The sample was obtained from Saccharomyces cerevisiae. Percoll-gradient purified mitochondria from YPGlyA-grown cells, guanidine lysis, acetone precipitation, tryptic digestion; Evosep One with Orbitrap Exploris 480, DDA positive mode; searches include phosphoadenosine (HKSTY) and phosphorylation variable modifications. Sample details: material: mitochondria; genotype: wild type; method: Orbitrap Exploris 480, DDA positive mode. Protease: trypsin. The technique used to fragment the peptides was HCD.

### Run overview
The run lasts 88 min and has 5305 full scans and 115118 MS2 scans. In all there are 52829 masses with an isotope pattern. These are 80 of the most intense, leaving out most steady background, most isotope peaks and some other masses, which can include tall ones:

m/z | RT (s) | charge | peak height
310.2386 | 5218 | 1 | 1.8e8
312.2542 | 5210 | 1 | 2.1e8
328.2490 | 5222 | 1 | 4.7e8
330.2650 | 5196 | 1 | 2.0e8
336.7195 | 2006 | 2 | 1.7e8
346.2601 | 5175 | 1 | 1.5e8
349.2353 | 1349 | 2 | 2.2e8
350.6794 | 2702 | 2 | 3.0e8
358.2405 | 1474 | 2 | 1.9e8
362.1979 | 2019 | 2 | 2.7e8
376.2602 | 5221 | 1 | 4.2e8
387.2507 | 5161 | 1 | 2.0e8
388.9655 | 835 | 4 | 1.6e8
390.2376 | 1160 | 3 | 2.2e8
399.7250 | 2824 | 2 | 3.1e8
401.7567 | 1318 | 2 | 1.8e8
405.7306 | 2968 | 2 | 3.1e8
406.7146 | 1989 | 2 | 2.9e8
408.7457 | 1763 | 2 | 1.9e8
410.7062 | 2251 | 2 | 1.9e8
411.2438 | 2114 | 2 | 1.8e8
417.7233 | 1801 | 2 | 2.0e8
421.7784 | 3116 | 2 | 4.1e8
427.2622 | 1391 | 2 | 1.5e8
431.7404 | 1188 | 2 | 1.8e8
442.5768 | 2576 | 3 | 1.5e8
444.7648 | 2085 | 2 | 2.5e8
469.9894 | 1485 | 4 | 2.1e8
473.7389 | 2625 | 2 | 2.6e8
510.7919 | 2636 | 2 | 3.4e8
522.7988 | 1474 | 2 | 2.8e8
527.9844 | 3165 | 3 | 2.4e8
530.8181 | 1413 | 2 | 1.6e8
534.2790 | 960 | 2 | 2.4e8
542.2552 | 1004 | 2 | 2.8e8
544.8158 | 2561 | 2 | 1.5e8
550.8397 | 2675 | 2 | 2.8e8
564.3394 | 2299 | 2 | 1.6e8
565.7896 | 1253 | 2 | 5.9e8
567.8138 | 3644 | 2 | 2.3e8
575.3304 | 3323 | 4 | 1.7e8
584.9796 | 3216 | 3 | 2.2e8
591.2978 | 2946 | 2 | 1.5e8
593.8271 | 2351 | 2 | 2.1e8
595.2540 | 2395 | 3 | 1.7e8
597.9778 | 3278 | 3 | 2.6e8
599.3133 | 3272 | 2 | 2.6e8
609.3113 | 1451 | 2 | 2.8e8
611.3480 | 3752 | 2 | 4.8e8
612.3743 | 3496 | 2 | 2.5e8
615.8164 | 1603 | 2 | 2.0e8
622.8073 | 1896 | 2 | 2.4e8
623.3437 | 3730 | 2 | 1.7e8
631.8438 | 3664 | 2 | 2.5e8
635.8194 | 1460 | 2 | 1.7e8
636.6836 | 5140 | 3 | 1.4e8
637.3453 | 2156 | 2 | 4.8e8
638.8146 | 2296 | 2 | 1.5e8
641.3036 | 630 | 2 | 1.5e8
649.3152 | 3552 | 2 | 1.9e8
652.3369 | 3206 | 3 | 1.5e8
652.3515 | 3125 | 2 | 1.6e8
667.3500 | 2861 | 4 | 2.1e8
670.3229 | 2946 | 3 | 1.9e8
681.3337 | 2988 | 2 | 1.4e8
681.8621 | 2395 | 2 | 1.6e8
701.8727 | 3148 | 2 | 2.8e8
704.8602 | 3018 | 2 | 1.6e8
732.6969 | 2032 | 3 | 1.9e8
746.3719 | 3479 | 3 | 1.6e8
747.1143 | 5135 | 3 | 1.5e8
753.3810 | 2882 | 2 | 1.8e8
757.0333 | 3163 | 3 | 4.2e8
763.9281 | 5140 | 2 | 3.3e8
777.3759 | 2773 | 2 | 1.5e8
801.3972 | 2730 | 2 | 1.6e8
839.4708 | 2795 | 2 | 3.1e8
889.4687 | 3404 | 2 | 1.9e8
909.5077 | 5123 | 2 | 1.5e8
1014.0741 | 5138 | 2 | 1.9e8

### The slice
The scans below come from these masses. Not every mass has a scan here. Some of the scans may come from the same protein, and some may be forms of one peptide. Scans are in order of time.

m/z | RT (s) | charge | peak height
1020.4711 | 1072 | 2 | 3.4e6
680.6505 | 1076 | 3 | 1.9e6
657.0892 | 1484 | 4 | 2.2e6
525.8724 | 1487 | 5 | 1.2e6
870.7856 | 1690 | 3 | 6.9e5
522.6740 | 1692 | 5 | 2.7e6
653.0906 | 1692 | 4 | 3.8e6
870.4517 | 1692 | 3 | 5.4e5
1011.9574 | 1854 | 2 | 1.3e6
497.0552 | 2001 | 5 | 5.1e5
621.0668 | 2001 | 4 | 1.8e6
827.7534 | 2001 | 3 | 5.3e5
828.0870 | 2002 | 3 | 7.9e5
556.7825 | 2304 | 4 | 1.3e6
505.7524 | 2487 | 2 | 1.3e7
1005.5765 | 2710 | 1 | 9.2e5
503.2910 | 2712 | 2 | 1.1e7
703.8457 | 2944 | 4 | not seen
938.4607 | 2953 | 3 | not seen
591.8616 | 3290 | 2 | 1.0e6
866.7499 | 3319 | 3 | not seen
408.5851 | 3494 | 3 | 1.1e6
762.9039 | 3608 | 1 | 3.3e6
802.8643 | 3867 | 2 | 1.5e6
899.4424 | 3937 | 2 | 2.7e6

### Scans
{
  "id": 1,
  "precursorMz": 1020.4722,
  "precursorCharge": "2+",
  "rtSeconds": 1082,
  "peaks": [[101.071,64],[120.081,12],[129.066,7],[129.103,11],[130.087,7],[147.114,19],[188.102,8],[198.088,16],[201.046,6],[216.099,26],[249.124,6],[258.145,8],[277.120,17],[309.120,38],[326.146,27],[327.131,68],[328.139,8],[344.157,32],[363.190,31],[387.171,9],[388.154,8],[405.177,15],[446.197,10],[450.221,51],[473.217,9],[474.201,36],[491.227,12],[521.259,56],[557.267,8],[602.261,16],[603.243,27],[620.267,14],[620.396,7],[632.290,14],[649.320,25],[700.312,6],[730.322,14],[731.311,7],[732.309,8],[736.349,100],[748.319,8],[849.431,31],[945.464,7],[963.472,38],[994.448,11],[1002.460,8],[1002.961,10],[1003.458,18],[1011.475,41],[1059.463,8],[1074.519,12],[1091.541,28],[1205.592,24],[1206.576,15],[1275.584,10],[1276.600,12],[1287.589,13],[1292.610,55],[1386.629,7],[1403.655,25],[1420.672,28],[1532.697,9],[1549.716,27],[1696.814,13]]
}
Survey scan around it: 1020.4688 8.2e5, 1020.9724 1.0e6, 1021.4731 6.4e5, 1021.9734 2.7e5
Explained peaks: {"147.114": "y1 +K", "363.190": "y3 +SE", "450.221": "y4 +S", "521.259": "y5 +A", "649.320": "y6 +Q", "736.349": "y7 +S", "849.431": "y8 +L", "963.472": "y9 +N", "1091.541": "y10 +Q", "1205.592": "y11 +N", "1292.610": "y12 +S", "1420.672": "y13 +Q", "1549.716": "y14 +E", "216.099": "b2 +QS", "344.157": "b3 +Q", "491.227": "b4 +F", "620.267": "b5 +E", "748.319": "b6 +Q", "129.103": "y1-H2O", "130.087": "y1-NH3", "258.145": "y2-H2O", "632.290": "y6-NH3", "945.464": "y9-H2O", "1074.519": "y10-NH3", "1275.584": "y12-NH3", "1403.655": "y13-NH3", "1532.697": "y14-NH3", "198.088": "b2-H2O", "326.146": "b3-H2O", "327.131": "b3-NH3", "473.217": "b4-H2O", "474.201": "b4-NH3", "602.261": "b5-H2O", "603.243": "b5-NH3", "730.322": "b6-H2O", "731.311": "b6-NH3", "1059.463": "b9-H2O", "101.071": "a1", "188.102": "a2", "1011.475": "p-H2O 2+", "249.124": "int. FE-CO", "277.120": "int. FE", "387.171": "int. QFE-H2O", "405.177": "int. QFE", "120.081": "imm F"}
Rank 1: QSQFEQSNQNLSQASSEK
Certainty: almost certain
Lower-ranked matches: nothing close

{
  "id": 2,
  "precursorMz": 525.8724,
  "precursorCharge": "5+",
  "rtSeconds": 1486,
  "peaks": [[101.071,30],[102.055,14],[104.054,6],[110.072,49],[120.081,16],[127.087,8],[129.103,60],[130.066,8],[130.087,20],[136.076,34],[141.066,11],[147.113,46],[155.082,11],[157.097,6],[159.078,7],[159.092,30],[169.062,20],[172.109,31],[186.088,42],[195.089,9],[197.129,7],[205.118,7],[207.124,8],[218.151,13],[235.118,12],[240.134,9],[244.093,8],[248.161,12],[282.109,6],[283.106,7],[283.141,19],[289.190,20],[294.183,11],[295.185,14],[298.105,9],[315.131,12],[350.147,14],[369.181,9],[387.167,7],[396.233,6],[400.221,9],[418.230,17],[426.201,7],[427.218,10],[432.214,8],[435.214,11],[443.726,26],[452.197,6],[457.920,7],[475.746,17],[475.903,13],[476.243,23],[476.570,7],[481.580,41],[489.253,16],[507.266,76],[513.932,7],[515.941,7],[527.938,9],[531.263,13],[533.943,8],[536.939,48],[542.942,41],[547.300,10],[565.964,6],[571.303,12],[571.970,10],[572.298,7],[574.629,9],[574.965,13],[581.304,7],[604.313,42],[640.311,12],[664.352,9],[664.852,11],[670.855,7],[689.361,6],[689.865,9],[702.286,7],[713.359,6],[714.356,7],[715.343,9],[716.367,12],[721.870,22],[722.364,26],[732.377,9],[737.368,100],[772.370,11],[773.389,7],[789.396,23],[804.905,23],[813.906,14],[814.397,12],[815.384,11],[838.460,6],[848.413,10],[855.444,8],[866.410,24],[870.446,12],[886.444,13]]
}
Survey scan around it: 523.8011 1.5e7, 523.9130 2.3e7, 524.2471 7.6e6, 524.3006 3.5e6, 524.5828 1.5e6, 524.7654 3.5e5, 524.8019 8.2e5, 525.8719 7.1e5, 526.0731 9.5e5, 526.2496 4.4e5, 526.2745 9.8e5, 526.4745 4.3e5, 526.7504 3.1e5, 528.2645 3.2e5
Explained peaks: {"147.113": "y1 +K", "218.151": "y2 +A", "289.190": "y3 +A", "418.230": "y4 +E", "604.313": "y5 +W", "732.377": "y6 +Q", "789.396": "y7 +G", "886.444": "y8 +P", "443.726": "y8 2+", "547.300": "b9 2+", "664.352": "b11 2+ +PH", "721.870": "b12 2+ +D", "481.580": "b12 3+", "513.932": "b13 3+ +P", "813.906": "b14 2+ +S", "542.942": "b14 3+", "870.446": "b15 2+ +L", "129.103": "y1-H2O", "130.087": "y1-NH3", "400.221": "y4-H2O", "714.356": "y6-H2O", "715.343": "y6-NH3", "772.370": "y7-NH3", "435.214": "y8-NH3 2+", "240.134": "b2-H2O", "489.253": "b8-NH3 2+", "713.359": "b12-NH3 2+", "804.905": "b14-H2O 2+", "283.141": "int. PGQ", "350.147": "int. PHD", "387.167": "int. WEA", "101.071": "imm Q", "102.055": "imm E", "104.054": "imm M", "110.072": "imm H", "159.092": "imm W", "664.852": "b11 2+ 13C"}
Rank 1: KEKPM(+15.99)LHNVPHDPSLPGQWEAAK
Certainty: almost certain
Lower-ranked matches: nothing close
Further peaks fit a co-eluting peptide: ANEPNFMTK/2 at m/z 526.25, with b2 186.088, y2 248.161, b3 315.131, y5 640.311, y6 737.368, y7 866.410

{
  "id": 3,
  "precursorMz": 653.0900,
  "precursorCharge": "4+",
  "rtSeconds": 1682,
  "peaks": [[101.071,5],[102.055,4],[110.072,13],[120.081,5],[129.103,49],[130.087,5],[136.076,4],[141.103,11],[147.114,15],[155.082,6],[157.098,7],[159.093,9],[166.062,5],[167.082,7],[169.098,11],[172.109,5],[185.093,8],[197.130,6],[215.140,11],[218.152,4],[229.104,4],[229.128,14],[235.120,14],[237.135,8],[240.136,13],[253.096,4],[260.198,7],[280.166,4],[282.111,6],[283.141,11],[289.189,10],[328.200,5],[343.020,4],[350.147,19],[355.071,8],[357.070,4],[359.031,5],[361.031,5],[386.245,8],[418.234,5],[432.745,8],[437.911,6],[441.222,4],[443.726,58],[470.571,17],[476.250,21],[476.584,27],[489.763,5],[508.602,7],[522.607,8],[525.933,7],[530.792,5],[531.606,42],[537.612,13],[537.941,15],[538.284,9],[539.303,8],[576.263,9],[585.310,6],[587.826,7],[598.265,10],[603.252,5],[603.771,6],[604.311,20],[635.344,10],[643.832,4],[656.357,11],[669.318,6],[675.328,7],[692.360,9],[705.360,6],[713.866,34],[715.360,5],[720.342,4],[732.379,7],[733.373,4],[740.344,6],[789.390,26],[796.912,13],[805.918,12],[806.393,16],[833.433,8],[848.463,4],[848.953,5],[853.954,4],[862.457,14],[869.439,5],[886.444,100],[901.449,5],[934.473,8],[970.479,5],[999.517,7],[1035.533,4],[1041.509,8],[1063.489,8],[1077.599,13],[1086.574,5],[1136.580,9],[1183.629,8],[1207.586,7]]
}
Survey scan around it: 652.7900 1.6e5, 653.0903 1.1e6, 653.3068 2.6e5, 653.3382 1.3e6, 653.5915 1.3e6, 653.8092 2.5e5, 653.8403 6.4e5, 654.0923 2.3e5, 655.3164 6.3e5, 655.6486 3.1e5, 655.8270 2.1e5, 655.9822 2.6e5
Compared with scan 2, the neutral mass is about 15.99 Da lighter. The peaks in common include scan 2's y2, y3, y4, y5, y6, y7, y8 and y8 2+. Moved by the same mass, divided by the ion's charge: scan 2's b9 2+ to 539.303, b11 2+ to 656.357, b12 2+ to 713.866, b12 3+ to 476.250, b13 3+ to 508.602.
Explained peaks: {"147.114": "y1 +K", "218.152": "y2 +A", "289.189": "y3 +A", "418.234": "y4 +E", "604.311": "y5 +W", "732.379": "y6 +Q", "789.390": "y7 +G", "886.444": "y8 +P", "443.726": "y8 2+", "999.517": "y9 +L", "1086.574": "y10 +S", "1183.629": "y11 +P", "386.245": "b3 +KEK", "432.745": "b7 2+", "489.763": "b8 2+ +N", "1077.599": "b9 +V", "539.303": "b9 2+", "587.826": "b10 2+ +P", "656.357": "b11 2+ +H", "437.911": "b11 3+", "713.866": "b12 2+ +D", "476.250": "b12 3+", "508.602": "b13 3+ +P", "805.918": "b14 2+ +S", "537.612": "b14 3+", "862.457": "b15 2+ +L", "129.103": "y1-H2O", "130.087": "y1-NH3", "240.136": "b2-H2O", "530.792": "b9-NH3 2+", "705.360": "b12-NH3 2+", "796.912": "b14-H2O 2+", "853.954": "b15-NH3 2+", "155.082": "int. PG", "157.098": "int. PS-CO", "167.082": "int. PS-H2O", "185.093": "int. PS", "197.130": "int. VP", "229.104": "int. PM", "235.120": "int. PH", "253.096": "int. HD", "283.141": "int. PGQ", "350.147": "int. PHD", "598.265": "int. PGQWE", "692.360": "int. PMLHNV", "101.071": "imm Q", "102.055": "imm E", "110.072": "imm H", "159.093": "imm W", "476.584": "b12 3+ 13C", "537.941": "b14 3+ 13C"}
Rank 1: KEKPMLHNVPHDPSLPGQWEAAK
Certainty: almost certain
Lower-ranked matches: nothing close

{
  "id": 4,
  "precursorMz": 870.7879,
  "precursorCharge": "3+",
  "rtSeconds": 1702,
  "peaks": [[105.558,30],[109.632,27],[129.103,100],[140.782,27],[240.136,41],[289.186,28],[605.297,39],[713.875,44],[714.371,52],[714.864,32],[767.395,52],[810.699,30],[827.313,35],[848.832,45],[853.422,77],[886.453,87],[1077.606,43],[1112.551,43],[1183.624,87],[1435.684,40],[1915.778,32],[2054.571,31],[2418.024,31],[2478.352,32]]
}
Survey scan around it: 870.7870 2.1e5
Explained peaks: {"289.186": "y3 +AAK", "886.453": "y8", "1183.624": "y11 +PSL", "1435.684": "y13 +HD", "1112.551": "y20 2+", "1077.606": "b9", "713.875": "b12 2+ +PHD", "129.103": "y1-H2O", "714.371": "y6-H2O", "240.136": "b2-H2O"}
Rank 1: KEKPMLHNVPHDPSLPGQWEAAK as its M+1 isotope
Certainty: highly likely
Lower-ranked matches: nothing close

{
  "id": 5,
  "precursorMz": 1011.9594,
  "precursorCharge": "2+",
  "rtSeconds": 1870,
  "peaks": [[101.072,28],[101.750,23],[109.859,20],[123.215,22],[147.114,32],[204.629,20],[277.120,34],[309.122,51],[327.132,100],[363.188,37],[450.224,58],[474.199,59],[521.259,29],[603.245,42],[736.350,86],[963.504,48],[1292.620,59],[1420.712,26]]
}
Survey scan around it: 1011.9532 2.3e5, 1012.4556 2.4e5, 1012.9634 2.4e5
Relative to scan 1, this peptide measures about 17.03 Da lighter. The peaks in common include that scan's y1, y3, y4, y5, y7 and y12. Shifted by that mass: scan 1's b3 to 327.132, b4 to 474.199, b5 to 603.245.
Explained peaks: {"147.114": "y1 +K", "363.188": "y3 +SE", "450.224": "y4 +S", "521.259": "y5 +A", "736.350": "y7 +SQ", "1292.620": "y12", "327.132": "b3 +(-17.03)-QSQ", "474.199": "b4 +F", "603.245": "b5 +E", "309.122": "b3-H2O", "277.120": "int. FE", "101.072": "imm Q"}
Rank 1: (-17.03)-QSQFEQSNQNLSQASSEK
Certainty: almost certain
Lower-ranked matches: nothing close

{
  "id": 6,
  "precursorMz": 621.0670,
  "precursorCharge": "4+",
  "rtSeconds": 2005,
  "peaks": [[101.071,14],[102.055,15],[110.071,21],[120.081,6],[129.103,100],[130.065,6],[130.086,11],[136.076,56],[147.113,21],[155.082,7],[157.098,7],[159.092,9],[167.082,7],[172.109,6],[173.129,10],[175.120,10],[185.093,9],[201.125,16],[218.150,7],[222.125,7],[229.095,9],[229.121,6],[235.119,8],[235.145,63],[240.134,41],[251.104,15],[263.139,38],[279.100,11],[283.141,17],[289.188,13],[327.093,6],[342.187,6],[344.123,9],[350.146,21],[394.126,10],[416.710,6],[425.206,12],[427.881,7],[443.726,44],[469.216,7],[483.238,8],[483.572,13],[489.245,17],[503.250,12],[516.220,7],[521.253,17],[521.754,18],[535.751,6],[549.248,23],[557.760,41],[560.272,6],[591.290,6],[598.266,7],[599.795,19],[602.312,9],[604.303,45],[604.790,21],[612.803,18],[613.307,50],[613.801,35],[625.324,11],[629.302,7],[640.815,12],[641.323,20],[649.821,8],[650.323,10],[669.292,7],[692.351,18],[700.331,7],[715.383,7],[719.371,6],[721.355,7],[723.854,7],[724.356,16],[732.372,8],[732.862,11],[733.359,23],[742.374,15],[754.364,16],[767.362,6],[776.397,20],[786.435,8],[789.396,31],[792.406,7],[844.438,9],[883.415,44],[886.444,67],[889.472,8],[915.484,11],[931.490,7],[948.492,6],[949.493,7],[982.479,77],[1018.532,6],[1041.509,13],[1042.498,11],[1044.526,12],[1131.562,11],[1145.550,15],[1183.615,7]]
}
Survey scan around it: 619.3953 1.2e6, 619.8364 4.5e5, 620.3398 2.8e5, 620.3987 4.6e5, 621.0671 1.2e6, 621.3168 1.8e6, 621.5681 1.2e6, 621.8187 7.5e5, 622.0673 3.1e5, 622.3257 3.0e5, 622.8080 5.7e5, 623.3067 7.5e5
Relative to scan 3, this peptide measures about 128.09 Da lighter. Recurring here: scan 3's y1, y2, y3, y5, y6, y7, y8 and y8 2+. Moved by the same mass, divided by the ion's charge: scan 3's b9 to 949.493 (b8 here), b12 2+ to 649.821 (b11 2+ here).
Explained peaks: {"147.113": "y1 +K", "218.150": "y2 +A", "289.188": "y3 +A", "604.303": "y5 +WE", "732.372": "y6 +Q", "789.396": "y7 +G", "886.444": "y8 +P", "443.726": "y8 2+", "949.493": "b8", "1183.615": "b10 +PH", "649.821": "b11 2+ +D", "129.103": "y1-H2O", "130.086": "y1-NH3", "201.125": "y2-NH3", "240.134": "b2-H2O", "469.216": "b4-NH3", "416.710": "b7-H2O 2+", "931.490": "b8-H2O", "640.815": "b11-H2O 2+", "732.862": "b13-H2O 2+", "733.359": "b13-NH3 2+", "102.055": "a1", "283.141": "int. PGQ", "342.187": "int. PML", "350.146": "int. PHD", "598.266": "int. PGQWE", "101.071": "imm Q", "110.071": "imm H", "159.092": "imm W", "650.323": "b11 2+ 13C"}
Rank 1: EKPMLHNVPHDPSLPGQWEAAK
Certainty: highly likely
Lower-ranked matches: nothing close

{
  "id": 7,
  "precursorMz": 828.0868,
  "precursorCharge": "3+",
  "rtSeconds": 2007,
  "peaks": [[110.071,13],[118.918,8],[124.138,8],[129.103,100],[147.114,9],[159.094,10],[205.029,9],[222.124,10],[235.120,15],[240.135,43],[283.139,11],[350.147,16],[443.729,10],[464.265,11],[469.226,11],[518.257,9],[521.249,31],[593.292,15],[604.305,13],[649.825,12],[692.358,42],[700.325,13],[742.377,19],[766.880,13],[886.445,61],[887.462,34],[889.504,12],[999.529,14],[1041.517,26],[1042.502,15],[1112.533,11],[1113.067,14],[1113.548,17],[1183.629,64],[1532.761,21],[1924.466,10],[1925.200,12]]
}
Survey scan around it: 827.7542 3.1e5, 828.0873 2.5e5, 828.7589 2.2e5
Explained peaks: {"147.114": "y1 +K", "604.305": "y5", "886.445": "y8 +PGQ", "443.729": "y8 2+", "999.529": "y9 +L", "1183.629": "y11 +PS", "1532.761": "y14 +PHD", "766.880": "y14 2+", "649.825": "b11 2+", "129.103": "y1-H2O", "240.135": "b2-H2O", "350.147": "int. PHD", "464.265": "int. LHNV", "593.292": "int. PMLHN", "692.358": "int. PMLHNV", "110.071": "imm H", "159.094": "imm W"}
Rank 1: EKPMLHNVPHDPSLPGQWEAAK as its M+1 isotope
Certainty: highly likely
Lower-ranked matches: EKPMLHN(+0.98)VPHDPSLPGQWEAAK - less likely
The extra dalton could be deamidation or an isotope peak.

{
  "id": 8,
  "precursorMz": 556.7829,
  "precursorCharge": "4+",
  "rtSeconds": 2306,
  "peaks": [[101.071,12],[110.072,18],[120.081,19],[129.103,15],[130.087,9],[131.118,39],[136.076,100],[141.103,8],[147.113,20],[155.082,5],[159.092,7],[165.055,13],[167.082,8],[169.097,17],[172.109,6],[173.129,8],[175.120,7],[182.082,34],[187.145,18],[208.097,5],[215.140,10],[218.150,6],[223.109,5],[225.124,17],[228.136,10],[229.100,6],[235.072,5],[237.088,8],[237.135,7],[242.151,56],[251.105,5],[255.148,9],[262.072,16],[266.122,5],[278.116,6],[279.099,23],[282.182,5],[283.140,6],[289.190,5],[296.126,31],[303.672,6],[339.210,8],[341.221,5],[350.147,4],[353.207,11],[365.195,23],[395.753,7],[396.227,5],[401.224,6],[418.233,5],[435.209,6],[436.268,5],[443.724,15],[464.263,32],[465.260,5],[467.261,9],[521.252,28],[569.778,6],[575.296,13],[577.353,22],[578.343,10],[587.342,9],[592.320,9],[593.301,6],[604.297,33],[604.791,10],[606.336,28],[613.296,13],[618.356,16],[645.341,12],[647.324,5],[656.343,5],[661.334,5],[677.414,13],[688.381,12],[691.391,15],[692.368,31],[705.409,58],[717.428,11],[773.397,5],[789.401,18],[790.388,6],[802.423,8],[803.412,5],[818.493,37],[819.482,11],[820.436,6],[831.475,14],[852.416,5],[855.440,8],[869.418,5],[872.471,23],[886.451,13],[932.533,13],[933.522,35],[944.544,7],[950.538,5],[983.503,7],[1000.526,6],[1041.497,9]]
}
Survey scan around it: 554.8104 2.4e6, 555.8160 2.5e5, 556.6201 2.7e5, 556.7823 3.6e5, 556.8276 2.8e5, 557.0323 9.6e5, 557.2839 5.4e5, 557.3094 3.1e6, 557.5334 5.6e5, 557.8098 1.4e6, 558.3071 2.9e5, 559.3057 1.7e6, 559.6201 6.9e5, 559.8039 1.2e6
Relative to scan 6, the neutral mass is about 257.14 Da lighter. Recurring here: scan 6's y1, y2, y3, y8 and y8 2+. Shifted by that mass, divided by the ion's charge: that scan's b8 to 692.368 (b6 here), b11 2+ to 521.252 (b9 2+ here).
Explained peaks: {"147.113": "y1 +K", "218.150": "y2 +A", "289.190": "y3 +A", "418.233": "y4 +E", "886.451": "y8", "443.724": "y8 2+", "592.320": "y11 2+ +PSL", "229.100": "b2 +PM", "692.368": "b6", "789.401": "b7 +P", "1041.497": "b9 +HD", "521.252": "b9 2+", "569.778": "b10 2+ +P", "613.296": "b11 2+ +S", "129.103": "y1-H2O", "130.087": "y1-NH3", "869.418": "y8-NH3", "435.209": "y8-NH3 2+", "604.297": "b11-H2O 2+", "604.791": "b11-NH3 2+", "661.334": "b12-NH3 2+", "283.140": "int. PGQ", "350.147": "int. PHD", "365.195": "int. LHN", "396.227": "int. LPGQ", "464.263": "int. LHNV", "101.071": "imm Q", "110.072": "imm H", "159.092": "imm W"}
Rank 1: PMLHNVPHDPSLPGQWEAAK
Certainty: almost certain
Lower-ranked matches: nothing close

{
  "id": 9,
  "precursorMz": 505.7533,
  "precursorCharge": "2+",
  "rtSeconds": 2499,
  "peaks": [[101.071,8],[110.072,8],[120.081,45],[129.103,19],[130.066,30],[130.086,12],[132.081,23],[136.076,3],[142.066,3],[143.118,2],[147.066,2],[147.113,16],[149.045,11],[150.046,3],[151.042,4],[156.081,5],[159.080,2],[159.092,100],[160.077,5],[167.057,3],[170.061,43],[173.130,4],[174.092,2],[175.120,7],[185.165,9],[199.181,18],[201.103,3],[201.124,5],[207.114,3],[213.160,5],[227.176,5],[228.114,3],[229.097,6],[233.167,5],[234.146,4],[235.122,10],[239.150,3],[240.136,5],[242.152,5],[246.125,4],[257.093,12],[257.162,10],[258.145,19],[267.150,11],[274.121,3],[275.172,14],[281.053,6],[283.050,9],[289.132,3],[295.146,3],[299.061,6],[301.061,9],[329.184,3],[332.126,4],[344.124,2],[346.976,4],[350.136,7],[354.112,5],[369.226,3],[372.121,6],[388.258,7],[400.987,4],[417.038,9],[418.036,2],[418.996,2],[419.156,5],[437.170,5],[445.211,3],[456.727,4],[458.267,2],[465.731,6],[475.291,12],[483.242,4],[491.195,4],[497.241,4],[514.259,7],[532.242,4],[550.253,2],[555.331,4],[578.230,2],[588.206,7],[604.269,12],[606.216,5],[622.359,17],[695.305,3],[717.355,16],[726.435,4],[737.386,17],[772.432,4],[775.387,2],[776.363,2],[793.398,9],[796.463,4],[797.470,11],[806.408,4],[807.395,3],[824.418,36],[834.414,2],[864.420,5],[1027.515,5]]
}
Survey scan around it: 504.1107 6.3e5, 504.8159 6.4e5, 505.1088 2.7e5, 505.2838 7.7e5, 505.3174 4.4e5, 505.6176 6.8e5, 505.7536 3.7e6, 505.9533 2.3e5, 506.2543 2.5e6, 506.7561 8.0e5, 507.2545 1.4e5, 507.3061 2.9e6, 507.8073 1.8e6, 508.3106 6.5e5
Explained peaks: {"147.113": "y1 +K", "275.172": "y2 +Q", "388.258": "y3 +L", "475.291": "y4 +S", "622.359": "y5 +F", "737.386": "y6 +D", "824.418": "y7 +S", "274.121": "b2 +WS", "129.103": "y1-H2O", "130.086": "y1-NH3", "257.162": "y2-H2O", "258.145": "y2-NH3", "458.267": "y4-NH3", "806.408": "y7-H2O", "807.395": "y7-NH3", "246.125": "a2", "497.241": "p-NH3 2+", "329.184": "int. SLQ", "332.126": "int. SDF-H2O", "350.136": "int. SDF", "437.170": "int. SDFS", "101.071": "imm Q", "120.081": "imm F", "159.092": "imm W"}
Rank 1: WSDFSLQK
Certainty: almost certain
Lower-ranked matches: nothing close

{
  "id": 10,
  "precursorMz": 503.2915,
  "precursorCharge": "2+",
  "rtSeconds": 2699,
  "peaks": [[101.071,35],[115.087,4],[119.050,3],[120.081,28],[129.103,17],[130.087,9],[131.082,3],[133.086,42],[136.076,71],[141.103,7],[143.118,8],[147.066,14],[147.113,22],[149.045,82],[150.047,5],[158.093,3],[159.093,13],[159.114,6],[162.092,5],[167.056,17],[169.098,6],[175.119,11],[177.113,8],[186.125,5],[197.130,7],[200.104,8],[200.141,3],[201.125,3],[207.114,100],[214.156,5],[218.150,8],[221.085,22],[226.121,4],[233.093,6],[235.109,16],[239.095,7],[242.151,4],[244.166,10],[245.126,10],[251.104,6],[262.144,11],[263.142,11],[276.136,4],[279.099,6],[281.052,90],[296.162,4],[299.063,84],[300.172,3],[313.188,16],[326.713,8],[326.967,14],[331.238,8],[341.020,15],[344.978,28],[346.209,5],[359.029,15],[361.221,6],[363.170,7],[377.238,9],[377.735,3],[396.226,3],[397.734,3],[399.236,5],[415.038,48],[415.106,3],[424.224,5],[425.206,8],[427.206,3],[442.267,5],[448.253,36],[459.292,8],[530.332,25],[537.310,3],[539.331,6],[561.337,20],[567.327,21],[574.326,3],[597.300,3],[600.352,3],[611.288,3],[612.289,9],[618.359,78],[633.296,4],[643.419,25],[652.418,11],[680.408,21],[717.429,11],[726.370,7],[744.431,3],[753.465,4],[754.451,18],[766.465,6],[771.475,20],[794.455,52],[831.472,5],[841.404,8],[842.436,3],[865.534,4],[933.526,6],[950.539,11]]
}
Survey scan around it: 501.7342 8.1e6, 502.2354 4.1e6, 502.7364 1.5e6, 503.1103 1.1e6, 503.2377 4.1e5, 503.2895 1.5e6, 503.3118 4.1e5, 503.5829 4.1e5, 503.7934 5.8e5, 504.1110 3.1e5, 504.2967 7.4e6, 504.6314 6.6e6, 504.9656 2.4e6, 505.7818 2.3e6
Explained peaks: {"147.113": "y1 +K", "218.150": "y2 +A", "331.238": "y3 +L", "459.292": "y4 +Q", "530.332": "y5 +A", "643.419": "y6 +I", "771.475": "y7 +Q", "235.109": "b2 +SF", "363.170": "b3 +Q", "129.103": "y1-H2O", "130.087": "y1-NH3", "200.141": "y2-H2O", "201.125": "y2-NH3", "442.267": "y4-NH3", "754.451": "y7-NH3", "842.436": "b8-NH3", "207.114": "a2", "313.188": "int. QIA", "101.071": "imm Q", "120.081": "imm F"}
Rank 1: SFQIAQLAK
Certainty: almost certain
Lower-ranked matches: nothing close

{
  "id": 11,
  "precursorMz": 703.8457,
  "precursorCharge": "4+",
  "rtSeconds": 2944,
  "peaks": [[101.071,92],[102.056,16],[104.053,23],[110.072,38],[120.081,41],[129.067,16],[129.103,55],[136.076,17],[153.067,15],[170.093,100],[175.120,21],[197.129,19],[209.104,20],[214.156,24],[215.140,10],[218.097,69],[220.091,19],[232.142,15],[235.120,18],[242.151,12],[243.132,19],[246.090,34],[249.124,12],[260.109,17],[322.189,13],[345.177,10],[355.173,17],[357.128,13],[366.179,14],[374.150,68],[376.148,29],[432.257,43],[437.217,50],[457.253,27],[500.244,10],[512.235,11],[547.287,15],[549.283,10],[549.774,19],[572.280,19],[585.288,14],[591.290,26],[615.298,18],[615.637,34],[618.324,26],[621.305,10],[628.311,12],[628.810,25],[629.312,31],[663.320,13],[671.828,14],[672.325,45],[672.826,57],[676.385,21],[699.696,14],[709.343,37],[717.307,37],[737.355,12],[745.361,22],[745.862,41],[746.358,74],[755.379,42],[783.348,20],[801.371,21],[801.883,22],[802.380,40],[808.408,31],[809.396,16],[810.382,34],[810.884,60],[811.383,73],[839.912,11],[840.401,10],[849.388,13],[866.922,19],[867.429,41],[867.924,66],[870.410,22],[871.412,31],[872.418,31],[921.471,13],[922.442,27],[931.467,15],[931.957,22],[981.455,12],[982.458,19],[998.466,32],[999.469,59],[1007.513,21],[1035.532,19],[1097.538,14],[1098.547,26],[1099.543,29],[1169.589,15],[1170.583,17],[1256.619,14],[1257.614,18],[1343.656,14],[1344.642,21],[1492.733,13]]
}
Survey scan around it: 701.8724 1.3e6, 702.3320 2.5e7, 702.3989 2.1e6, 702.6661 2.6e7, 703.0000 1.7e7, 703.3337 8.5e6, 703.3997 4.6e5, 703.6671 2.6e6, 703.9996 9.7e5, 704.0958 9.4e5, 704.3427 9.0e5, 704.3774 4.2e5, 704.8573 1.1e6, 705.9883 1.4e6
Explained peaks: {"175.120": "y1 +R", "457.253": "y4 +APN", "572.280": "y5 +D", "709.343": "y6 +H", "355.173": "y6 2+", "808.408": "y7 +V", "1035.532": "y9 +NI", "931.467": "y17 2+", "1170.583": "y21 2+", "345.177": "b3 +SKE", "717.307": "b6 +QED", "783.348": "b14 2+", "1097.538": "y20-NH3 2+", "101.071": "imm Q", "102.056": "imm E", "110.072": "imm H"}
Rank 1: SKEQEDPHAIAEDDIVNIVHDAPNR
Certainty: highly likely
Lower-ranked matches: nothing close

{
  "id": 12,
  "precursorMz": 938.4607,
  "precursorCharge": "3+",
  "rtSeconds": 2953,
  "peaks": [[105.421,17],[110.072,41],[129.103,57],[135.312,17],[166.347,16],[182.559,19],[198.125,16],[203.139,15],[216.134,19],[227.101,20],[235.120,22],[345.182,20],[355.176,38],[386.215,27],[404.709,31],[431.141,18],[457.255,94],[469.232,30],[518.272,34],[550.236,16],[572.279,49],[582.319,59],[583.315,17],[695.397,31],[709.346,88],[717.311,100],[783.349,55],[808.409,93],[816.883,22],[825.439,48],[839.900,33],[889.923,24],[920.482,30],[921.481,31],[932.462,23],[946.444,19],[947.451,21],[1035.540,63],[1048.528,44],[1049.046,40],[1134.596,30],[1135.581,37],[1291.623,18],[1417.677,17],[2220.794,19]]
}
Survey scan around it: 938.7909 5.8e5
Explained peaks: {"386.215": "y3 +PNR", "457.255": "y4 +A", "572.279": "y5 +D", "709.346": "y6 +H", "355.176": "y6 2+", "808.409": "y7 +V", "404.709": "y7 2+", "921.481": "y8 +I", "1035.540": "y9 +N", "518.272": "y9 2+", "1134.596": "y10 +V", "1048.528": "y19 2+", "216.134": "b2 +SK", "345.182": "b3 +E", "717.311": "b6 +QED", "783.349": "b14 2+", "839.900": "b15 2+ +I", "946.444": "b17 2+ +VN", "198.125": "b2-H2O", "932.462": "p-NH3 3+", "235.120": "int. PH", "431.141": "int. AEDD", "110.072": "imm H"}
Rank 1: SKEQEDPHAIAEDDIVNIVHDAPNR as its M+1 isotope
Certainty: almost certain
Lower-ranked matches: nothing close

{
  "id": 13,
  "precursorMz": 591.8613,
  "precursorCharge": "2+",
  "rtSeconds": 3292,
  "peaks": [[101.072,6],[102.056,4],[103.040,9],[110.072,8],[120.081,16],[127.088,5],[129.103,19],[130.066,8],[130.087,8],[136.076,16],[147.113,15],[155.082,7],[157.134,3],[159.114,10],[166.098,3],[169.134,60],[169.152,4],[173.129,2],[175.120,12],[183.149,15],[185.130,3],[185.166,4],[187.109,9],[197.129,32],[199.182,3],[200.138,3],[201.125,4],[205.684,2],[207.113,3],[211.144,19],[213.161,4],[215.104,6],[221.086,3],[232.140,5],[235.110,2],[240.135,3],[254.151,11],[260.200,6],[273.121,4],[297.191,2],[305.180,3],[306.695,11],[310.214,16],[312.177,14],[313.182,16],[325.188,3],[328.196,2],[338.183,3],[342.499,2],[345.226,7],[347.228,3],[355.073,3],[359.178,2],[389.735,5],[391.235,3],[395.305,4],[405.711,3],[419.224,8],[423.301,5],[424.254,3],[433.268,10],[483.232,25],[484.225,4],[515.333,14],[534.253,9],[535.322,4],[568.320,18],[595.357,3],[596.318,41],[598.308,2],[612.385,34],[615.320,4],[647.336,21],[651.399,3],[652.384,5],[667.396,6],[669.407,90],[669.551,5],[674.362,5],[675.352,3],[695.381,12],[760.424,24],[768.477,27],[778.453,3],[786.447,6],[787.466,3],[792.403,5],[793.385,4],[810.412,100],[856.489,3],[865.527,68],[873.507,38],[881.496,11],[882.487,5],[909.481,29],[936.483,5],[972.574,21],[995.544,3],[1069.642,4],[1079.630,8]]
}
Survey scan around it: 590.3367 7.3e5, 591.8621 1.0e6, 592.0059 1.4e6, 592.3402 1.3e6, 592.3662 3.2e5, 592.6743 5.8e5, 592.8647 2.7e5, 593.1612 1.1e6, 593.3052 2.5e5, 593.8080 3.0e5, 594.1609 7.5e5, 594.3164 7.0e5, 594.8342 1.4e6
Explained peaks: {"147.113": "y1 +K", "305.180": "y3 +GT", "419.224": "y4 +N", "534.253": "y5 +D", "647.336": "y6 +L", "760.424": "y7 +I", "873.507": "y8 +L", "972.574": "y9 +V", "1069.642": "y10 +P", "535.322": "y10 2+", "211.144": "b2 +LP", "310.214": "b3 +V", "423.301": "b4 +L", "129.103": "y1-H2O", "130.087": "y1-NH3", "856.489": "y8-NH3", "183.149": "a2", "395.305": "a4"}
Rank 1: LPVLILDNGTK
Certainty: almost certain
Lower-ranked matches: nothing close

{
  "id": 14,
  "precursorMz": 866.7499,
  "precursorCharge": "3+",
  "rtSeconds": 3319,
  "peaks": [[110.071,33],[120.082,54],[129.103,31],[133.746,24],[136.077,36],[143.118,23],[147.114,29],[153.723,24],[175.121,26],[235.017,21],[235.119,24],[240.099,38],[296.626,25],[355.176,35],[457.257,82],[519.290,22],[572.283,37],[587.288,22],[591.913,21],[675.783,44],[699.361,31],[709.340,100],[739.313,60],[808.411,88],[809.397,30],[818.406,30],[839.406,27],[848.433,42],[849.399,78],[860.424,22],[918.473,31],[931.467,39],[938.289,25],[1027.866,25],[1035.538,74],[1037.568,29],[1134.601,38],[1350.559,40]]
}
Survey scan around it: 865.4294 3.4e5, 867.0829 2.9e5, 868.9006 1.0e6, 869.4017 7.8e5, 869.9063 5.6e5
Explained peaks: {"175.121": "y1 +R", "457.257": "y4 +APN", "572.283": "y5 +D", "709.340": "y6 +H", "355.176": "y6 2+", "808.411": "y7 +V", "1035.538": "y9 +NI", "1134.601": "y10 +V", "839.406": "y15 2+", "931.467": "y17 2+ +AI", "1350.559": "b12", "675.783": "b12 2+", "240.099": "b2-H2O", "860.424": "p-H2O 3+", "235.119": "int. PH", "110.071": "imm H"}
Rank 1: EQEDPHAIAEDDIVNIVHDAPNR as its M+1 isotope
Certainty: highly likely
Lower-ranked matches: nothing close

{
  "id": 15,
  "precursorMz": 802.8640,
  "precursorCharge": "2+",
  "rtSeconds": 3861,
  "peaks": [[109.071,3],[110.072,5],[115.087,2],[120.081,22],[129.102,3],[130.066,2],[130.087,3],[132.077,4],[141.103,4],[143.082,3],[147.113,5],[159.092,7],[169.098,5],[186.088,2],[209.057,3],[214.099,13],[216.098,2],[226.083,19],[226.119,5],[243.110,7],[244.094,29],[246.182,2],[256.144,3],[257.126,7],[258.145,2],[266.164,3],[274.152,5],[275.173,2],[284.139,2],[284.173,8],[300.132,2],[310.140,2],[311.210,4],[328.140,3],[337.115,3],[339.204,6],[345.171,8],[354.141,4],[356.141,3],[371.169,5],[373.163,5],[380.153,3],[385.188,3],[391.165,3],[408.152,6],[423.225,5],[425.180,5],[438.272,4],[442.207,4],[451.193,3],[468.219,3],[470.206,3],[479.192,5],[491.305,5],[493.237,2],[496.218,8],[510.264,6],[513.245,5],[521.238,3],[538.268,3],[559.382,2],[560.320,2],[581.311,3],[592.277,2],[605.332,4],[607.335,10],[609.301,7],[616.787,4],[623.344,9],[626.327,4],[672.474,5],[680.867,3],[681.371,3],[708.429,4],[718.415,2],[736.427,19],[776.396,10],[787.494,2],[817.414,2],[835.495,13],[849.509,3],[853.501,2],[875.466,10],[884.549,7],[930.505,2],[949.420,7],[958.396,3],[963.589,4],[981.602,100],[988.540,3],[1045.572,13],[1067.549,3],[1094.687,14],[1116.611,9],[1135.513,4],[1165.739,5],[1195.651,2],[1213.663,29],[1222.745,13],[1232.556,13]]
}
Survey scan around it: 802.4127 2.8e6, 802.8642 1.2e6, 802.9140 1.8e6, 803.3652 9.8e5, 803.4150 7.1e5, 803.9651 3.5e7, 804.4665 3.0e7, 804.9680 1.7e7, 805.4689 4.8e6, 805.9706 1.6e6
Explained peaks: {"147.113": "y1 +K", "275.173": "y2 +Q", "949.420": "y8", "1135.513": "y9 +W", "1232.556": "y10 +P", "616.787": "y10 2+", "373.163": "b2 +WW", "129.102": "y1-H2O", "130.087": "y1-NH3", "258.145": "y2-NH3", "345.171": "a2", "159.092": "imm W"}
Rank 1: WWPWSNQTEDQK
Certainty: highly likely
Lower-ranked matches: nothing close

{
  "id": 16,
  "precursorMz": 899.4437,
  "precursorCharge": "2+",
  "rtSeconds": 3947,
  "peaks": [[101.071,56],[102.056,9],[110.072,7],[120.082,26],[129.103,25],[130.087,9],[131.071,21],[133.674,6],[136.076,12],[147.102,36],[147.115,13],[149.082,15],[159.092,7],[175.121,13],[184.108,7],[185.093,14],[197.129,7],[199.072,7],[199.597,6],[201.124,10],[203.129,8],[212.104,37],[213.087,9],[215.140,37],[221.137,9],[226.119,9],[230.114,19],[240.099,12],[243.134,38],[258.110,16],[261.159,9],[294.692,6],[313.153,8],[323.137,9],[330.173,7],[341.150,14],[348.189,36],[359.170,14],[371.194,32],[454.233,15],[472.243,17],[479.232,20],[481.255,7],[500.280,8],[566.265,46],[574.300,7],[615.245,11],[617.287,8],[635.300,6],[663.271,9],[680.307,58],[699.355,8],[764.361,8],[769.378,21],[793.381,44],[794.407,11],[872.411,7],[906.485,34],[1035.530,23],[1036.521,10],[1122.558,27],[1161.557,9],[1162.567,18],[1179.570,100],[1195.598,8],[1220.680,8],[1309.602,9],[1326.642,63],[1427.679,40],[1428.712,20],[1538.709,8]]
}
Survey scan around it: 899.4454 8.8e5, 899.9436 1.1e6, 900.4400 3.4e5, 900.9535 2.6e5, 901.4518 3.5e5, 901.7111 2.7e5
Explained peaks: {"147.115": "y1 +K", "261.159": "y2 +N", "348.189": "y3 +S", "479.232": "y4 +M", "566.265": "y5 +S", "680.307": "y6 +N", "793.381": "y7 +L", "906.485": "y8 +L", "1035.530": "y9 +E", "1122.558": "y10 +S", "1179.570": "y11 +G", "1326.642": "y12 +F", "1427.679": "y13 +T", "243.134": "b2 +LE", "371.194": "b3 +Q", "472.243": "b4 +T", "129.103": "y1-H2O", "130.087": "y1-NH3", "330.173": "y3-H2O", "663.271": "y6-NH3", "1161.557": "y11-H2O", "1162.567": "y11-NH3", "1309.602": "y12-NH3", "1538.709": "y14-NH3", "769.378": "y14-H2O 2+", "454.233": "b4-H2O", "215.140": "a2", "212.104": "int. QT-H2O", "230.114": "int. QT", "240.099": "int. EQ-H2O", "258.110": "int. EQ", "101.071": "imm Q", "102.056": "imm E", "120.082": "imm F"}
Rank 1: LEQTFGSELLNSMSNK
Certainty: almost certain
Lower-ranked matches: nothing close

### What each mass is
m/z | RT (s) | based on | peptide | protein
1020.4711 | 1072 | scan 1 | QSQFEQSNQNLSQASSEK | COX20
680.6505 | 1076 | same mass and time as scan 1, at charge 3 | QSQFEQSNQNLSQASSEK | COX20
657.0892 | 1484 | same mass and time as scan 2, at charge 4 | KEKPM(+15.99)LHNVPHDPSLPGQWEAAK | COX20
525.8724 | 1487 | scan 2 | KEKPM(+15.99)LHNVPHDPSLPGQWEAAK | COX20
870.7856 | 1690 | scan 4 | KEKPMLHNVPHDPSLPGQWEAAK as its M+1 isotope | COX20
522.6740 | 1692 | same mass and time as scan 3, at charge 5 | KEKPMLHNVPHDPSLPGQWEAAK | COX20
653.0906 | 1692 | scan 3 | KEKPMLHNVPHDPSLPGQWEAAK | COX20
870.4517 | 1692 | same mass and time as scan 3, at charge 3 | KEKPMLHNVPHDPSLPGQWEAAK | COX20
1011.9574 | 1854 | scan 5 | (-17.03)-QSQFEQSNQNLSQASSEK | COX20
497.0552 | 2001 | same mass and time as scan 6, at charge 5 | EKPMLHNVPHDPSLPGQWEAAK | COX20
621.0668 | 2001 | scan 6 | EKPMLHNVPHDPSLPGQWEAAK | COX20
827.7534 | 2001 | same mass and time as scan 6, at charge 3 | EKPMLHNVPHDPSLPGQWEAAK | COX20
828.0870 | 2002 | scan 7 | EKPMLHNVPHDPSLPGQWEAAK as its M+1 isotope | COX20
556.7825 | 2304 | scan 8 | PMLHNVPHDPSLPGQWEAAK | COX20
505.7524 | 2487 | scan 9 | WSDFSLQK | COX20
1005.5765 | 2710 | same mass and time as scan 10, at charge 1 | SFQIAQLAK | COX20
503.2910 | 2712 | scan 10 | SFQIAQLAK | COX20
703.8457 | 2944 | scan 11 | SKEQEDPHAIAEDDIVNIVHDAPNR | FMP33
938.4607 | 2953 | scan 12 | SKEQEDPHAIAEDDIVNIVHDAPNR as its M+1 isotope | FMP33
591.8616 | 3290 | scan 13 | LPVLILDNGTK | SAM37
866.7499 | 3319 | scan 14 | EQEDPHAIAEDDIVNIVHDAPNR as its M+1 isotope | FMP33
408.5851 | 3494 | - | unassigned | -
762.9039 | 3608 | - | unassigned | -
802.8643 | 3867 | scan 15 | WWPWSNQTEDQK | COX20
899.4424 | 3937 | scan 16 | LEQTFGSELLNSMSNK | SAM37

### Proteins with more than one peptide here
- Scans 1, 2, 3, 4, 5, 6, 7, 8, 9, 10 and 15: 7 peptides of Cytochrome c oxidase assembly protein COX20, mitochondrial (COX20, Q04935). These scans cover residues 3-14, 74-81, 142-150, 156-178 and 182-199 of its 205 residues.
- Scans 11, 12 and 14: 2 peptides of Mitochondrial membrane protein FMP33 (FMP33, P46998). These scans cover residues 61-85 of its 180 residues.
- Scans 13 and 16: 2 peptides of Sorting assembly machinery 37 kDa subunit (SAM37, P50110). These scans cover residues 60-70 and 275-290 of its 327 residues.